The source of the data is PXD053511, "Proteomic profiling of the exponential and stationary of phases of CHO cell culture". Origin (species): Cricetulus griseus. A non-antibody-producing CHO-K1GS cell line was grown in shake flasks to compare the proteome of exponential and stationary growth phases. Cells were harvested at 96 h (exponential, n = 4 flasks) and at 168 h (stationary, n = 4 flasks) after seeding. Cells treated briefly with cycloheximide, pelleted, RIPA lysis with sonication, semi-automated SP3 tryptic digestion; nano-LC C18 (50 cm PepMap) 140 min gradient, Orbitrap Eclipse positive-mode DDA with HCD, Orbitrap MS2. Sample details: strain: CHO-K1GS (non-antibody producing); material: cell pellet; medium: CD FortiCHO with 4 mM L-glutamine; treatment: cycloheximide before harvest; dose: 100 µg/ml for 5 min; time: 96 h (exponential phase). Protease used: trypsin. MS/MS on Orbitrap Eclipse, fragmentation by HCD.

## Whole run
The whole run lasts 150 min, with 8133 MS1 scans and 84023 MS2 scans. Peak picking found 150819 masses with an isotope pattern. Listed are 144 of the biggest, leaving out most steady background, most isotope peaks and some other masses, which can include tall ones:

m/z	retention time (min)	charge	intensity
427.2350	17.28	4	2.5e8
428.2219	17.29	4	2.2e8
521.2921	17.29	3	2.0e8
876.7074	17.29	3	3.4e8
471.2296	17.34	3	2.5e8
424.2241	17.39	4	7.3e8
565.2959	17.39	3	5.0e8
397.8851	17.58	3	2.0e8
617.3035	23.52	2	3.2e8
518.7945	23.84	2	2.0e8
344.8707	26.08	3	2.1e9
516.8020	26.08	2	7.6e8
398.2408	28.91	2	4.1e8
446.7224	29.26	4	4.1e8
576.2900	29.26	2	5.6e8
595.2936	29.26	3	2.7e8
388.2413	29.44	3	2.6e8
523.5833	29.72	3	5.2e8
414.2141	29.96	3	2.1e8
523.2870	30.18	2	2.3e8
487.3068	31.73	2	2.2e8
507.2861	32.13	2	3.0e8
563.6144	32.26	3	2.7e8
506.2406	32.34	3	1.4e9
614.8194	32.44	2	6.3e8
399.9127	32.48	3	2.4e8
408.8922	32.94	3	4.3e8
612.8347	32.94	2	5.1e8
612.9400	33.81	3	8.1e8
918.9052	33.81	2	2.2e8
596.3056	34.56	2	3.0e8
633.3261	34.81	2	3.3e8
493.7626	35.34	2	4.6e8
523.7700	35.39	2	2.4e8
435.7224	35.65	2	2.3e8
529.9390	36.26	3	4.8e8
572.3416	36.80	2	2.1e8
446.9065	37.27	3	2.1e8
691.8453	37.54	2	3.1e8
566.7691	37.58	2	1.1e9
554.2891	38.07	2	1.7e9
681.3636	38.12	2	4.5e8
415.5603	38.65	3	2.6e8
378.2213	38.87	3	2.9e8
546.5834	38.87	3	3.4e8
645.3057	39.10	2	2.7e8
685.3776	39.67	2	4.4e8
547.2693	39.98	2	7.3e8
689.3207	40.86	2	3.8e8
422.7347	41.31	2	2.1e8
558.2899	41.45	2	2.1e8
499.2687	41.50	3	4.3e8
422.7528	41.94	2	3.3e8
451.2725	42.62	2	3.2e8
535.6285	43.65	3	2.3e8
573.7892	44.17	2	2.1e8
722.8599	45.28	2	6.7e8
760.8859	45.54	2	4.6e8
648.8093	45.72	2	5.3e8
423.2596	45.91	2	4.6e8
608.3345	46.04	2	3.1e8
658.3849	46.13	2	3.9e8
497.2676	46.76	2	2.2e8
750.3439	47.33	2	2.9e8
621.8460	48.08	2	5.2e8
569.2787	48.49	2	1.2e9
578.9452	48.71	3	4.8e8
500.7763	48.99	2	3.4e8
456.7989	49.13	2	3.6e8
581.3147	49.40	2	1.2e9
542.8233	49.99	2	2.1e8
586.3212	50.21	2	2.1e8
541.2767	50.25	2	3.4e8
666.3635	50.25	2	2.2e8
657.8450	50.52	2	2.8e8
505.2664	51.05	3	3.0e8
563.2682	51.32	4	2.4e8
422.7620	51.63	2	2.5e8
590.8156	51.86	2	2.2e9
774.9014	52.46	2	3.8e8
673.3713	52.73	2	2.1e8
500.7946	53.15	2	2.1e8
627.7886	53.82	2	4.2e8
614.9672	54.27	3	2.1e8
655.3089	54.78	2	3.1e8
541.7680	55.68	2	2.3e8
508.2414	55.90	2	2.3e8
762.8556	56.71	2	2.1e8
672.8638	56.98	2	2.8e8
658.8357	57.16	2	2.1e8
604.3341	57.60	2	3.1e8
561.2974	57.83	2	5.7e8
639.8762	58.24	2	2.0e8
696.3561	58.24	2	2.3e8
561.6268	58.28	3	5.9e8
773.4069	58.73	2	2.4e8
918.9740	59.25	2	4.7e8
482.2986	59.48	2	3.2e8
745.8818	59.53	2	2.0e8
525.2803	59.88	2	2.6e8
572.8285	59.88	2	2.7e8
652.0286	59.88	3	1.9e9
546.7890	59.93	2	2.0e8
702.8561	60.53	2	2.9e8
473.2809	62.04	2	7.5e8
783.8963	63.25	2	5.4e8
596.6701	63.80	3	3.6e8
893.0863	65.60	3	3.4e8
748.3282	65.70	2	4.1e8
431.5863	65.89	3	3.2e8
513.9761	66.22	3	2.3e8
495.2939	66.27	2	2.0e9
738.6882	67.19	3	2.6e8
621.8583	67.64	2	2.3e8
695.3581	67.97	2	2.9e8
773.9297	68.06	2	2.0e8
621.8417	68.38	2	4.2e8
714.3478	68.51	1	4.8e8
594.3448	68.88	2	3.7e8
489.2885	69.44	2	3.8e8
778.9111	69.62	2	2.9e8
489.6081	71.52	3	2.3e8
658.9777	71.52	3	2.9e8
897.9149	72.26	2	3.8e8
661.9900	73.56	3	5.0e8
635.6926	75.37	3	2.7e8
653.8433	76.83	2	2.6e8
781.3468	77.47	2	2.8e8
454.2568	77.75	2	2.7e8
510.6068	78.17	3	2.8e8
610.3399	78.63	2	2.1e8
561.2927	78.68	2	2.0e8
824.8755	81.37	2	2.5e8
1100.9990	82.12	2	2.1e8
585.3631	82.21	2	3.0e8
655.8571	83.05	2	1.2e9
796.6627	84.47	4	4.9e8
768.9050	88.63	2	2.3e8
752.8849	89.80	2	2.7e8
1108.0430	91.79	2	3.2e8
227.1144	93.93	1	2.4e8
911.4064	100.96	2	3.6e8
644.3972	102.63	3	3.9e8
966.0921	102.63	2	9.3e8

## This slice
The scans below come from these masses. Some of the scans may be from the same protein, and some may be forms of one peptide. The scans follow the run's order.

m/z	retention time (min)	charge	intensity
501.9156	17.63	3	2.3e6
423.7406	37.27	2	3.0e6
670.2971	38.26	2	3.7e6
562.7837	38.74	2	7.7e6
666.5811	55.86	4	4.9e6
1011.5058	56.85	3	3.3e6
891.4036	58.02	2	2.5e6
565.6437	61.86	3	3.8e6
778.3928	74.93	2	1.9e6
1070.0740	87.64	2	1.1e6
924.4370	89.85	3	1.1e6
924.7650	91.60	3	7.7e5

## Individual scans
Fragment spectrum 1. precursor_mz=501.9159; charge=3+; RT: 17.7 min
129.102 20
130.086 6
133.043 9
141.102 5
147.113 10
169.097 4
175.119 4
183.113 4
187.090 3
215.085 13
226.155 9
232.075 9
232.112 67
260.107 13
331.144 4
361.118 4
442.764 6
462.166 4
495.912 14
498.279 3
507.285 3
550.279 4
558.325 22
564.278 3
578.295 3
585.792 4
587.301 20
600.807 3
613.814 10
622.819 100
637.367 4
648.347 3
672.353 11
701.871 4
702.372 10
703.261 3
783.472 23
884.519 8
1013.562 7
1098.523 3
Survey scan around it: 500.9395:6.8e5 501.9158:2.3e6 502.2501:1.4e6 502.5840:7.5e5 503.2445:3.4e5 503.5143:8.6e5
Potential peptides:
1) C[Carbamidomethyl]VAC[Carbamidomethyl]ETPKPGTGVK | 0.99
Source protein: Nuclear pore complex protein Nup153 (Nup153, A0A8C2MQX2)
Ion assignments:
129.102 20 y1-H2O
130.086 6 y1-NH3
133.043 9 a1
141.102 5 n/a
147.113 10 y1
169.097 4 n/a
175.119 4 n/a
183.113 4 n/a
187.090 3 n/a
215.085 13 n/a
226.155 9 internal PK
232.075 9 internal AC[Carbamidomethyl]
232.112 67 a2
260.107 13 b2
331.144 4 b3
361.118 4 internal AC[Carbamidomethyl]E
442.764 6 y9^2+
462.166 4 internal AC[Carbamidomethyl]ET
495.912 14 precursor-H2O^3+
498.279 3 y10-H2O^2+
507.285 3 y10^2+
550.279 4 n/a
558.325 22 y6
564.278 3 n/a
578.295 3 y11-H2O^2+
585.792 4 n/a
587.301 20 y11^2+
600.807 3 n/a
613.814 10 y12-H2O^2+
622.819 100 y12^2+
637.367 4 n/a
648.347 3 n/a
672.353 11 y13^2+
701.871 4 n/a
702.372 10 n/a
703.261 3 b6-H2O
783.472 23 y8
884.519 8 y9
1013.562 7 y10
1098.523 3 n/a

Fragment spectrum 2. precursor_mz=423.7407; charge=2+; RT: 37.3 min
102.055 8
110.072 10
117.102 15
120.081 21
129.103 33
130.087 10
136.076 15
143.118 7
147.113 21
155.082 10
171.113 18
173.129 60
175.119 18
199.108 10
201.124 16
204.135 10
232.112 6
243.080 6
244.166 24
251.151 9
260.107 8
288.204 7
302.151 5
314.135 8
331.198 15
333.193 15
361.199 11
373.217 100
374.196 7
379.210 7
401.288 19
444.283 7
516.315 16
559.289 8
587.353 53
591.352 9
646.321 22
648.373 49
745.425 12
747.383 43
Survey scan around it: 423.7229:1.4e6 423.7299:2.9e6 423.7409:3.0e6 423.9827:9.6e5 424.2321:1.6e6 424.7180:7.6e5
Potential peptides:
1) TPGFISPK | 0.99
Source protein: Nuclear pore complex protein Nup153 (Nup153, A0A8C2MQX2)
Ion assignments:
102.055 8 n/a
110.072 10 n/a
117.102 15 n/a
120.081 21 immonium F
129.103 33 y1-H2O
130.087 10 y1-NH3
136.076 15 n/a
143.118 7 n/a
147.113 21 y1
155.082 10 n/a
171.113 18 a2
173.129 60 n/a
175.119 18 n/a
199.108 10 b2
201.124 16 n/a
204.135 10 n/a
232.112 6 n/a
243.080 6 n/a
244.166 24 y2
251.151 9 n/a
260.107 8 n/a
288.204 7 n/a
302.151 5 internal PGF
314.135 8 n/a
331.198 15 y3
333.193 15 n/a
361.199 11 n/a
373.217 100 y7^2+
374.196 7 n/a
379.210 7 n/a
401.288 19 n/a
444.283 7 y4
516.315 16 n/a
559.289 8 n/a
587.353 53 n/a
591.352 9 y5
646.321 22 n/a
648.373 49 y6
745.425 12 y7
747.383 43 n/a
Probably mixed in: VC[Carbamidomethyl]ADLIR, 2+, precursor 423.73. Ions: 175.119 y1 | 260.107 b2 | 288.204 y2 | 401.288 y3 | 516.315 y4 | 587.353 y5 | 747.383 y6

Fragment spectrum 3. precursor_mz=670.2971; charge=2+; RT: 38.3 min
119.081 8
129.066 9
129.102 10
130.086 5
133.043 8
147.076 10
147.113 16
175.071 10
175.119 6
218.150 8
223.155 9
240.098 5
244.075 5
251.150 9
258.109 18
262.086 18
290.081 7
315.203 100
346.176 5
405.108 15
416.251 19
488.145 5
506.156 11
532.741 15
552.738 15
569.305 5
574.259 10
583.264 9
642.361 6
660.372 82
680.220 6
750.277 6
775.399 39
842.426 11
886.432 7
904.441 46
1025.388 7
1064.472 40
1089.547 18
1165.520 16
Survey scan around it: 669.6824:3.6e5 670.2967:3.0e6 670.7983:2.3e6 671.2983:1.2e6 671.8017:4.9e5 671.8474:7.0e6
Potential peptides:
1) SSTC[Carbamidomethyl]EDPFTPAK | 0.99
Source protein: Nuclear pore complex protein Nup153 (Nup153, A0A8C2MQX2)
Ion assignments:
119.081 8 n/a
129.066 9 n/a
129.102 10 y1-H2O
130.086 5 y1-NH3
133.043 8 immonium C(cam)
147.076 10 a2
147.113 16 y1
175.071 10 b2
175.119 6 n/a
218.150 8 y2
223.155 9 n/a
240.098 5 n/a
244.075 5 internal TC[Carbamidomethyl]-H2O
251.150 9 n/a
258.109 18 b3-H2O
262.086 18 internal TC[Carbamidomethyl]
290.081 7 internal C[Carbamidomethyl]E
315.203 100 y3
346.176 5 internal PFT
405.108 15 internal C[Carbamidomethyl]ED
416.251 19 y4
488.145 5 n/a
506.156 11 internal TC[Carbamidomethyl]ED
532.741 15 y9^2+
552.738 15 n/a
569.305 5 n/a
574.259 10 y10-H2O^2+
583.264 9 y10^2+
642.361 6 y6-H2O
660.372 82 y6
680.220 6 b6
750.277 6 n/a
775.399 39 y7
842.426 11 n/a
886.432 7 y8-H2O
904.441 46 y8
1025.388 7 b9
1064.472 40 y9
1089.547 18 n/a
1165.520 16 y10

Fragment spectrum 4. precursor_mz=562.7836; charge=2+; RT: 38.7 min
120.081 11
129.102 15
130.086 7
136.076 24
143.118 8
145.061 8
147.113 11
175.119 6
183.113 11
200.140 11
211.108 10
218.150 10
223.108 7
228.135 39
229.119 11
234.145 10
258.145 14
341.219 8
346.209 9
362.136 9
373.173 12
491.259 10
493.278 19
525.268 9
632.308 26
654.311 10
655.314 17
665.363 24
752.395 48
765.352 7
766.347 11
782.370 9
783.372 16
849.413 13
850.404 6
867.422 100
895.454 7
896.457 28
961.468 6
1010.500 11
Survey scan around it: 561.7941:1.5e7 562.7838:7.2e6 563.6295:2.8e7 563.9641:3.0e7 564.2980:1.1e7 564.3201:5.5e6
Potential peptides:
1) SGIDSTAFQAK | 0.99
Source protein: Nuclear pore complex protein Nup153 (Nup153, A0A8C2MQX2)
Ion assignments:
120.081 11 immonium F
129.102 15 y1-H2O
130.086 7 y1-NH3
136.076 24 n/a
143.118 8 n/a
145.061 8 b2
147.113 11 y1
175.119 6 n/a
183.113 11 n/a
200.140 11 y2-H2O
211.108 10 n/a
218.150 10 y2
223.108 7 n/a
228.135 39 n/a
229.119 11 internal ID
234.145 10 n/a
258.145 14 b3
341.219 8 n/a
346.209 9 y3
362.136 9 n/a
373.173 12 b4
491.259 10 n/a
493.278 19 y4
525.268 9 n/a
632.308 26 n/a
654.311 10 n/a
655.314 17 n/a
665.363 24 y6
752.395 48 y7
765.352 7 n/a
766.347 11 n/a
782.370 9 n/a
783.372 16 n/a
849.413 13 y8-H2O
850.404 6 n/a
867.422 100 y8
895.454 7 n/a
896.457 28 n/a
961.468 6 n/a
1010.500 11 n/a

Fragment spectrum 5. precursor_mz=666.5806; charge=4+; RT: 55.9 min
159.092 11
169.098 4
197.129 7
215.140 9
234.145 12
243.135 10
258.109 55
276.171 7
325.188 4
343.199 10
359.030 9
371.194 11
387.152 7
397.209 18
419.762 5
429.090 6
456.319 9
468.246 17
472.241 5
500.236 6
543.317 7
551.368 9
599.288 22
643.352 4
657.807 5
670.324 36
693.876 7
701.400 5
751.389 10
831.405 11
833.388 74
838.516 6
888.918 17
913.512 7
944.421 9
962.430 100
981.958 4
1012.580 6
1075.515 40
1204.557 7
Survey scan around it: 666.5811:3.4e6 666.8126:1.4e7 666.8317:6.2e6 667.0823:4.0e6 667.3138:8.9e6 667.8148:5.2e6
Potential peptides:
1) FKPAVGTWDC[Carbamidomethyl]DTC[Carbamidomethyl]LVQNKPEAVK | 0.90
Source protein: Nuclear pore complex protein Nup153 (Nup153, A0A8C2MQX2)
Ion assignments:
159.092 11 immonium W
169.098 4 n/a
197.129 7 n/a
215.140 9 n/a
234.145 12 n/a
243.135 10 n/a
258.109 55 n/a
276.171 7 b2
325.188 4 n/a
343.199 10 n/a
359.030 9 n/a
371.194 11 n/a
387.152 7 n/a
397.209 18 n/a
419.762 5 n/a
429.090 6 n/a
456.319 9 n/a
468.246 17 n/a
472.241 5 n/a
500.236 6 n/a
543.317 7 y5
551.368 9 n/a
599.288 22 n/a
643.352 4 y11^2+
657.807 5 n/a
670.324 36 n/a
693.876 7 y12^2+
701.400 5 b7
751.389 10 y13^2+
831.405 11 y14^2+
833.388 74 n/a
838.516 6 n/a
888.918 17 y15^2+
913.512 7 y8
944.421 9 n/a
962.430 100 n/a
981.958 4 y16^2+
1012.580 6 y9
1075.515 40 n/a
1204.557 7 n/a
Probably mixed in: GAEIEYAMAYSK, 2+, precursor 666.81. Ions: 234.145 y2 | 258.109 b3 | 371.194 b4 | 397.209 y3 | 468.246 y4 | 500.236 b5 | 599.288 y5 | 670.324 y6 | 833.388 y7 | 962.430 y8 | 1075.515 y9 | 1204.557 y10

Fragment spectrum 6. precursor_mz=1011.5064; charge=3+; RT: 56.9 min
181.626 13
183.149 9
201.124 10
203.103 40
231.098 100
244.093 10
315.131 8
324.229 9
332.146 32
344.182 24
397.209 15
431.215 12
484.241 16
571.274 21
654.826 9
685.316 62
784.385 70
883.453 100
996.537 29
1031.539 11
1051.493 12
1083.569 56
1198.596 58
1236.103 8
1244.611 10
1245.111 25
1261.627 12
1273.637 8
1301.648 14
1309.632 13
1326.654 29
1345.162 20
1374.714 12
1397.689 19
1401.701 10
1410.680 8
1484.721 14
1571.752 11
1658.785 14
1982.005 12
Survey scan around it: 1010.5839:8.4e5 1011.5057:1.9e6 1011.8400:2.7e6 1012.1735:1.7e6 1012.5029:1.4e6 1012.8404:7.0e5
Potential peptides:
1) TELSGSSSSSKPILSSSAQDSIVVNSSSYK | 0.99
Source protein: Nuclear pore complex protein Nup153 (Nup153, A0A8C2MQX2)
Ion assignments:
181.626 13 n/a
183.149 9 n/a
201.124 10 internal LS
203.103 40 a2
231.098 100 b2
244.093 10 internal QD
315.131 8 internal AQD
324.229 9 internal PIL
332.146 32 n/a
344.182 24 b3
397.209 15 y3
431.215 12 b4
484.241 16 y4
571.274 21 y5
654.826 9 y12-H2O^2+
685.316 62 y6
784.385 70 y7
883.453 100 y8
996.537 29 y9
1031.539 11 n/a
1051.493 12 b11
1083.569 56 y10
1198.596 58 y11
1236.103 8 n/a
1244.611 10 b13-NH3
1245.111 25 n/a
1261.627 12 b13
1273.637 8 n/a
1301.648 14 y26^2+
1309.632 13 y12-NH3
1326.654 29 y12
1345.162 20 y27^2+
1374.714 12 b14
1397.689 19 y13
1401.701 10 y28^2+
1410.680 8 n/a
1484.721 14 y14
1571.752 11 y15
1658.785 14 y16
1982.005 12 y19

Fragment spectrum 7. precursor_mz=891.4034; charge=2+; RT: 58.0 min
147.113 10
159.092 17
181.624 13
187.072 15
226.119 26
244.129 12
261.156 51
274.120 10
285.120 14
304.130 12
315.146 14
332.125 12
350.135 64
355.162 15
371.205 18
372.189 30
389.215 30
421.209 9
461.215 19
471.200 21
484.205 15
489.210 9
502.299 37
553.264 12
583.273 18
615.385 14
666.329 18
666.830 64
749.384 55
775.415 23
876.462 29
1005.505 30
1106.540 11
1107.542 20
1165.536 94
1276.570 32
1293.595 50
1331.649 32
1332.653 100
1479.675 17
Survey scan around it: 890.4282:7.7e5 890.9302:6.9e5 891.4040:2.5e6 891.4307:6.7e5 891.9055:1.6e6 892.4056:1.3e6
Potential peptides:
1) AGSSWQC[Carbamidomethyl]ETC[Carbamidomethyl]LLQNK | 0.99
Source protein: Nuclear pore complex protein Nup153 (Nup153, A0A8C2MQX2)
Ion assignments:
147.113 10 y1
159.092 17 immonium W
181.624 13 n/a
187.072 15 n/a
226.119 26 n/a
244.129 12 y2-NH3
261.156 51 y2
274.120 10 internal SW
285.120 14 b4-H2O
304.130 12 n/a
315.146 14 internal WQ
332.125 12 n/a
350.135 64 n/a
355.162 15 n/a
371.205 18 y3-H2O
372.189 30 y3-NH3
389.215 30 y3
421.209 9 n/a
461.215 19 a5
471.200 21 b5-H2O
484.205 15 n/a
489.210 9 b5
502.299 37 y4
553.264 12 n/a
583.273 18 y9^2+
615.385 14 y5
666.329 18 n/a
666.830 64 n/a
749.384 55 n/a
775.415 23 y6
876.462 29 y7
1005.505 30 y8
1106.540 11 n/a
1107.542 20 n/a
1165.536 94 y9
1276.570 32 y10-NH3
1293.595 50 y10
1331.649 32 n/a
1332.653 100 n/a
1479.675 17 y11
Probably mixed in: EGYVPQEEVPVYENK, 2+, precursor 890.43. Ions: 187.072 b2 | 350.135 b3 | 553.264 y4 | 749.384 y6 | 1106.540 y9 | 1331.649 y11

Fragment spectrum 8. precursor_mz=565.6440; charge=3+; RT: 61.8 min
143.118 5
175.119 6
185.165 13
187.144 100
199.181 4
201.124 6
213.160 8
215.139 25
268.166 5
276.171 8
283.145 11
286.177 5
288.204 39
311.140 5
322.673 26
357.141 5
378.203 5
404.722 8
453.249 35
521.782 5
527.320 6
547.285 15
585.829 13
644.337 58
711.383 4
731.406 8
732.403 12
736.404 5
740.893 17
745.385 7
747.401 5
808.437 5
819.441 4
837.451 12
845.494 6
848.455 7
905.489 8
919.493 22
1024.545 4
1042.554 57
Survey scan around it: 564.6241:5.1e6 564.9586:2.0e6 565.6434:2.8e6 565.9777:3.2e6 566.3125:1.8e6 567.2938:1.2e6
Potential peptides:
1) TIYFKPSLTPSGDLR | 0.99
Source protein: Nuclear pore complex protein Nup153 (Nup153, A0A8C2MQX2)
Ion assignments:
143.118 5 n/a
175.119 6 y1
185.165 13 n/a
187.144 100 a2
199.181 4 n/a
201.124 6 internal SL
213.160 8 n/a
215.139 25 b2
268.166 5 n/a
276.171 8 internal FK
283.145 11 internal YF-CO
286.177 5 n/a
288.204 39 y2
311.140 5 internal YF
322.673 26 y6^2+
357.141 5 internal PSGD
378.203 5 b3
404.722 8 n/a
453.249 35 n/a
521.782 5 y10^2+
527.320 6 n/a
547.285 15 y5
585.829 13 y11^2+
644.337 58 y6
711.383 4 n/a
731.406 8 n/a
732.403 12 b6-H2O
736.404 5 n/a
740.893 17 y13^2+
745.385 7 y7
747.401 5 n/a
808.437 5 n/a
819.441 4 b7-H2O
837.451 12 b7
845.494 6 n/a
848.455 7 n/a
905.489 8 n/a
919.493 22 n/a
1024.545 4 y10-H2O
1042.554 57 y10

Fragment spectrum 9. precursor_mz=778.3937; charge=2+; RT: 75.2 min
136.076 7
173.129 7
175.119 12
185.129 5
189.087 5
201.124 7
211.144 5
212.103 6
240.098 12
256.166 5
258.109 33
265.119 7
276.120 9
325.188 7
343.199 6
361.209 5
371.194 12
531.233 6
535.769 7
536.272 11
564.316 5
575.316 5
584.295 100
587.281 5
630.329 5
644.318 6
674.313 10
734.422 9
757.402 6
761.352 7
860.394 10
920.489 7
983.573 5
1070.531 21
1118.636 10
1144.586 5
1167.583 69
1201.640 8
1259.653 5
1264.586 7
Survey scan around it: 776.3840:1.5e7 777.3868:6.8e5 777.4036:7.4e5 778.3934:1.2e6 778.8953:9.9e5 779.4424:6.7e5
Potential peptides:
1) STSLPPLWSPEADR | 0.99
Source protein: Nuclear pore complex protein Nup153 (Nup153, A0A8C2MQX2)
Ion assignments:
136.076 7 n/a
173.129 7 internal SL-CO
175.119 12 y1
185.129 5 n/a
189.087 5 b2
201.124 7 internal SL
211.144 5 internal LP
212.103 6 n/a
240.098 12 n/a
256.166 5 n/a
258.109 33 b3-H2O
265.119 7 n/a
276.120 9 b3
325.188 7 n/a
343.199 6 n/a
361.209 5 n/a
371.194 12 b4-H2O
531.233 6 n/a
535.769 7 y9^2+
536.272 11 n/a
564.316 5 n/a
575.316 5 n/a
584.295 100 y10^2+
587.281 5 y5
630.329 5 n/a
644.318 6 n/a
674.313 10 y6
734.422 9 n/a
757.402 6 n/a
761.352 7 n/a
860.394 10 y7
920.489 7 n/a
983.573 5 n/a
1070.531 21 y9
1118.636 10 n/a
1144.586 5 n/a
1167.583 69 y10
1201.640 8 n/a
1259.653 5 n/a
1264.586 7 n/a

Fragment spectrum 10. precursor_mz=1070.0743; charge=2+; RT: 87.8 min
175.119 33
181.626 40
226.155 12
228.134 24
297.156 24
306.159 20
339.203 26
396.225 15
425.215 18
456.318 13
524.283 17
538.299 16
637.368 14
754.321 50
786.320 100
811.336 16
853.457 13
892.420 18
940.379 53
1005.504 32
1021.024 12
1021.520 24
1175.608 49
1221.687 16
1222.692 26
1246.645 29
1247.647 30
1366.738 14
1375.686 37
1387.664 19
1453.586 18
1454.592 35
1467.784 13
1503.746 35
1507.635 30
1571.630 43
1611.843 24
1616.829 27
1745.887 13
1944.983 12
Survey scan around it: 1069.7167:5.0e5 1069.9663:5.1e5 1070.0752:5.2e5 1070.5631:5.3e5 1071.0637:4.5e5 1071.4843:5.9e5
Potential peptides:
1) VQTSLGSTGSPVFTFSSPIVK | 0.60
Source protein: Nuclear pore complex protein Nup153 (Nup153, A0A8C2MQX2), if the peptide is right
Ion assignments:
175.119 33 n/a
181.626 40 n/a
226.155 12 n/a
228.134 24 b2
297.156 24 n/a
306.159 20 n/a
339.203 26 n/a
396.225 15 n/a
425.215 18 n/a
456.318 13 y4
524.283 17 n/a
538.299 16 n/a
637.368 14 n/a
754.321 50 n/a
786.320 100 n/a
811.336 16 n/a
853.457 13 y17-H2O^2+
892.420 18 n/a
940.379 53 n/a
1005.504 32 n/a
1021.024 12 n/a
1021.520 24 n/a
1175.608 49 n/a
1221.687 16 y11
1222.692 26 n/a
1246.645 29 n/a
1247.647 30 n/a
1366.738 14 n/a
1375.686 37 n/a
1387.664 19 n/a
1453.586 18 n/a
1454.592 35 n/a
1467.784 13 n/a
1503.746 35 n/a
1507.635 30 n/a
1571.630 43 n/a
1611.843 24 n/a
1616.829 27 n/a
1745.887 13 n/a
1944.983 12 n/a
Probably mixed in: VPAQQLQEAGILSMEELQR, 2+, precursor 1070.56. Ions: 175.119 y1 | 396.225 b4 | 524.283 b5 | 637.368 b6 | 892.420 y7 | 1005.504 y8 | 1175.608 y10 | 1246.645 y11 | 1375.686 y12 | 1503.746 y13 | 1616.829 y14

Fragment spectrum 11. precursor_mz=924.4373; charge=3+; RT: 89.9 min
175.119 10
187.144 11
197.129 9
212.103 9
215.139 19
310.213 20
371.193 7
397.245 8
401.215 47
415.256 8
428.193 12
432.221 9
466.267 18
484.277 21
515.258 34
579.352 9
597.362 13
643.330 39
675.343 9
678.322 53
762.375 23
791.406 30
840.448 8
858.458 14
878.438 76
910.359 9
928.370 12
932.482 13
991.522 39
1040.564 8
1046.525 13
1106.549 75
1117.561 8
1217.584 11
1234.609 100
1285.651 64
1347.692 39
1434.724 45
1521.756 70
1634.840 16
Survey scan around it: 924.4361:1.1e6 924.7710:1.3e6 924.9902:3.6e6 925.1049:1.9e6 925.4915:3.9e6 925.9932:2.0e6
Potential peptides:
1) EQESGFSYPNFSIPAANGLSSGVGGGGGK | 0.90
Source protein: Nuclear pore complex protein Nup153 (Nup153, A0A8C2MQX2)
Ion assignments:
175.119 10 n/a
187.144 11 n/a
197.129 9 n/a
212.103 9 n/a
215.139 19 n/a
310.213 20 n/a
371.193 7 n/a
397.245 8 n/a
401.215 47 n/a
415.256 8 n/a
428.193 12 n/a
432.221 9 y6
466.267 18 n/a
484.277 21 n/a
515.258 34 n/a
579.352 9 n/a
597.362 13 n/a
643.330 39 y16^2+
675.343 9 y9
678.322 53 n/a
762.375 23 y10
791.406 30 n/a
840.448 8 n/a
858.458 14 n/a
878.438 76 n/a
910.359 9 b8-H2O
928.370 12 b8
932.482 13 y12
991.522 39 n/a
1040.564 8 n/a
1046.525 13 y13
1106.549 75 n/a
1117.561 8 y14
1217.584 11 n/a
1234.609 100 n/a
1285.651 64 y16
1347.692 39 n/a
1434.724 45 n/a
1521.756 70 n/a
1634.840 16 n/a
Probably mixed in: ITISSLQDLSIYNPER, 2+, precursor 924.99. Ions: 175.119 y1 | 215.139 b2 | 401.215 y3 | 415.256 b4 | 515.258 y4 | 678.322 y5 | 791.406 y6 | 858.458 b8 | 878.438 y7 | 991.522 y8 | 1106.549 y9 | 1234.609 y10 | 1347.692 y11 | 1434.724 y12 | 1521.756 y13 | 1634.840 y14

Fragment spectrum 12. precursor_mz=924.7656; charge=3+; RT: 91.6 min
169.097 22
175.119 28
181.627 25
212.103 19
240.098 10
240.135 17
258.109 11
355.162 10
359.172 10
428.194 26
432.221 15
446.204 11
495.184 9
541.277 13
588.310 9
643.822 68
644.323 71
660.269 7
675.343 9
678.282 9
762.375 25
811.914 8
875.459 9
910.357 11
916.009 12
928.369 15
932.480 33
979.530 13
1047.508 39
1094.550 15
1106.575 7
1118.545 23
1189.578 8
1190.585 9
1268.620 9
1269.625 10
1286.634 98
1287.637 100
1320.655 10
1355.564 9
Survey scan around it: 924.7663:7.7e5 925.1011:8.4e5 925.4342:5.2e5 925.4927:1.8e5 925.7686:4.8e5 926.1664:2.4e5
Relative to scan 11, the neutral mass is about 0.98 Da heavier. Shared peaks include that scan's b8, y6, y9, y10 and y12. Moved by the same mass, divided by the ion's charge: scan 11's y13 to 1047.508, y14 to 1118.545, y16 to 1286.634, y16^2+ to 643.822.
Potential peptides:
1) EQESGFSYPNFSIPAAN[Deamidated]GLSSGVGGGGGK | 0.90
Source protein: Nuclear pore complex protein Nup153 (Nup153, A0A8C2MQX2)
Ion assignments:
169.097 22 internal PA
175.119 28 n/a
181.627 25 n/a
212.103 19 internal PN
240.098 10 b2-H2O
240.135 17 internal PAA
258.109 11 b2
355.162 10 internal PAAN[Deamidated]
359.172 10 internal PNF
428.194 26 n/a
432.221 15 y6
446.204 11 internal PNFS
495.184 9 n/a
541.277 13 n/a
588.310 9 y8
643.822 68 y16^2+
644.323 71 y16^2+ 13C
660.269 7 b6-H2O
675.343 9 y9
678.282 9 n/a
762.375 25 y10
811.914 8 n/a
875.459 9 y11
910.357 11 b8-H2O
916.009 12 n/a
928.369 15 b8
932.480 33 y12
979.530 13 n/a
1047.508 39 y13
1094.550 15 n/a
1106.575 7 n/a
1118.545 23 y14
1189.578 8 y15
1190.585 9 y15 13C
1268.620 9 y16-H2O
1269.625 10 y16-H2O 13C
1286.634 98 y16
1287.637 100 y16 13C
1320.655 10 n/a
1355.564 9 b12-H2O

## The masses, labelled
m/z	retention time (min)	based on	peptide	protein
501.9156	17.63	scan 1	C[Carbamidomethyl]VAC[Carbamidomethyl]ETPKPGTGVK	Nup153
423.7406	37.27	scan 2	TPGFISPK	Nup153
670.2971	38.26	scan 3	SSTC[Carbamidomethyl]EDPFTPAK	Nup153
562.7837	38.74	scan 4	SGIDSTAFQAK	Nup153
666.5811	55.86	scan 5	FKPAVGTWDC[Carbamidomethyl]DTC[Carbamidomethyl]LVQNKPEAVK	Nup153
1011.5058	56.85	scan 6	TELSGSSSSSKPILSSSAQDSIVVNSSSYK	Nup153
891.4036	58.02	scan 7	AGSSWQC[Carbamidomethyl]ETC[Carbamidomethyl]LLQNK	Nup153
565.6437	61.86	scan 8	TIYFKPSLTPSGDLR	Nup153
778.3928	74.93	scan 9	STSLPPLWSPEADR	Nup153
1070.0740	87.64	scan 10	VQTSLGSTGSPVFTFSSPIVK (uncertain)	Nup153, if the peptide is right
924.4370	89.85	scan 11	EQESGFSYPNFSIPAANGLSSGVGGGGGK	Nup153
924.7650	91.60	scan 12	EQESGFSYPNFSIPAAN[Deamidated]GLSSGVGGGGGK	Nup153

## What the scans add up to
- Scans 1, 2, 3, 4, 5, 6, 7, 8, 9, 11 and 12: 10 peptides of Nuclear pore complex protein Nup153 (Nup153, A0A8C2MQX2). These scans cover residues 202-215, 344-354, 381-395, 419-447, 554-583, 586-597, 610-617, 654-668 and 714-750 of its 1466 residues. Scan 10 may belong here too.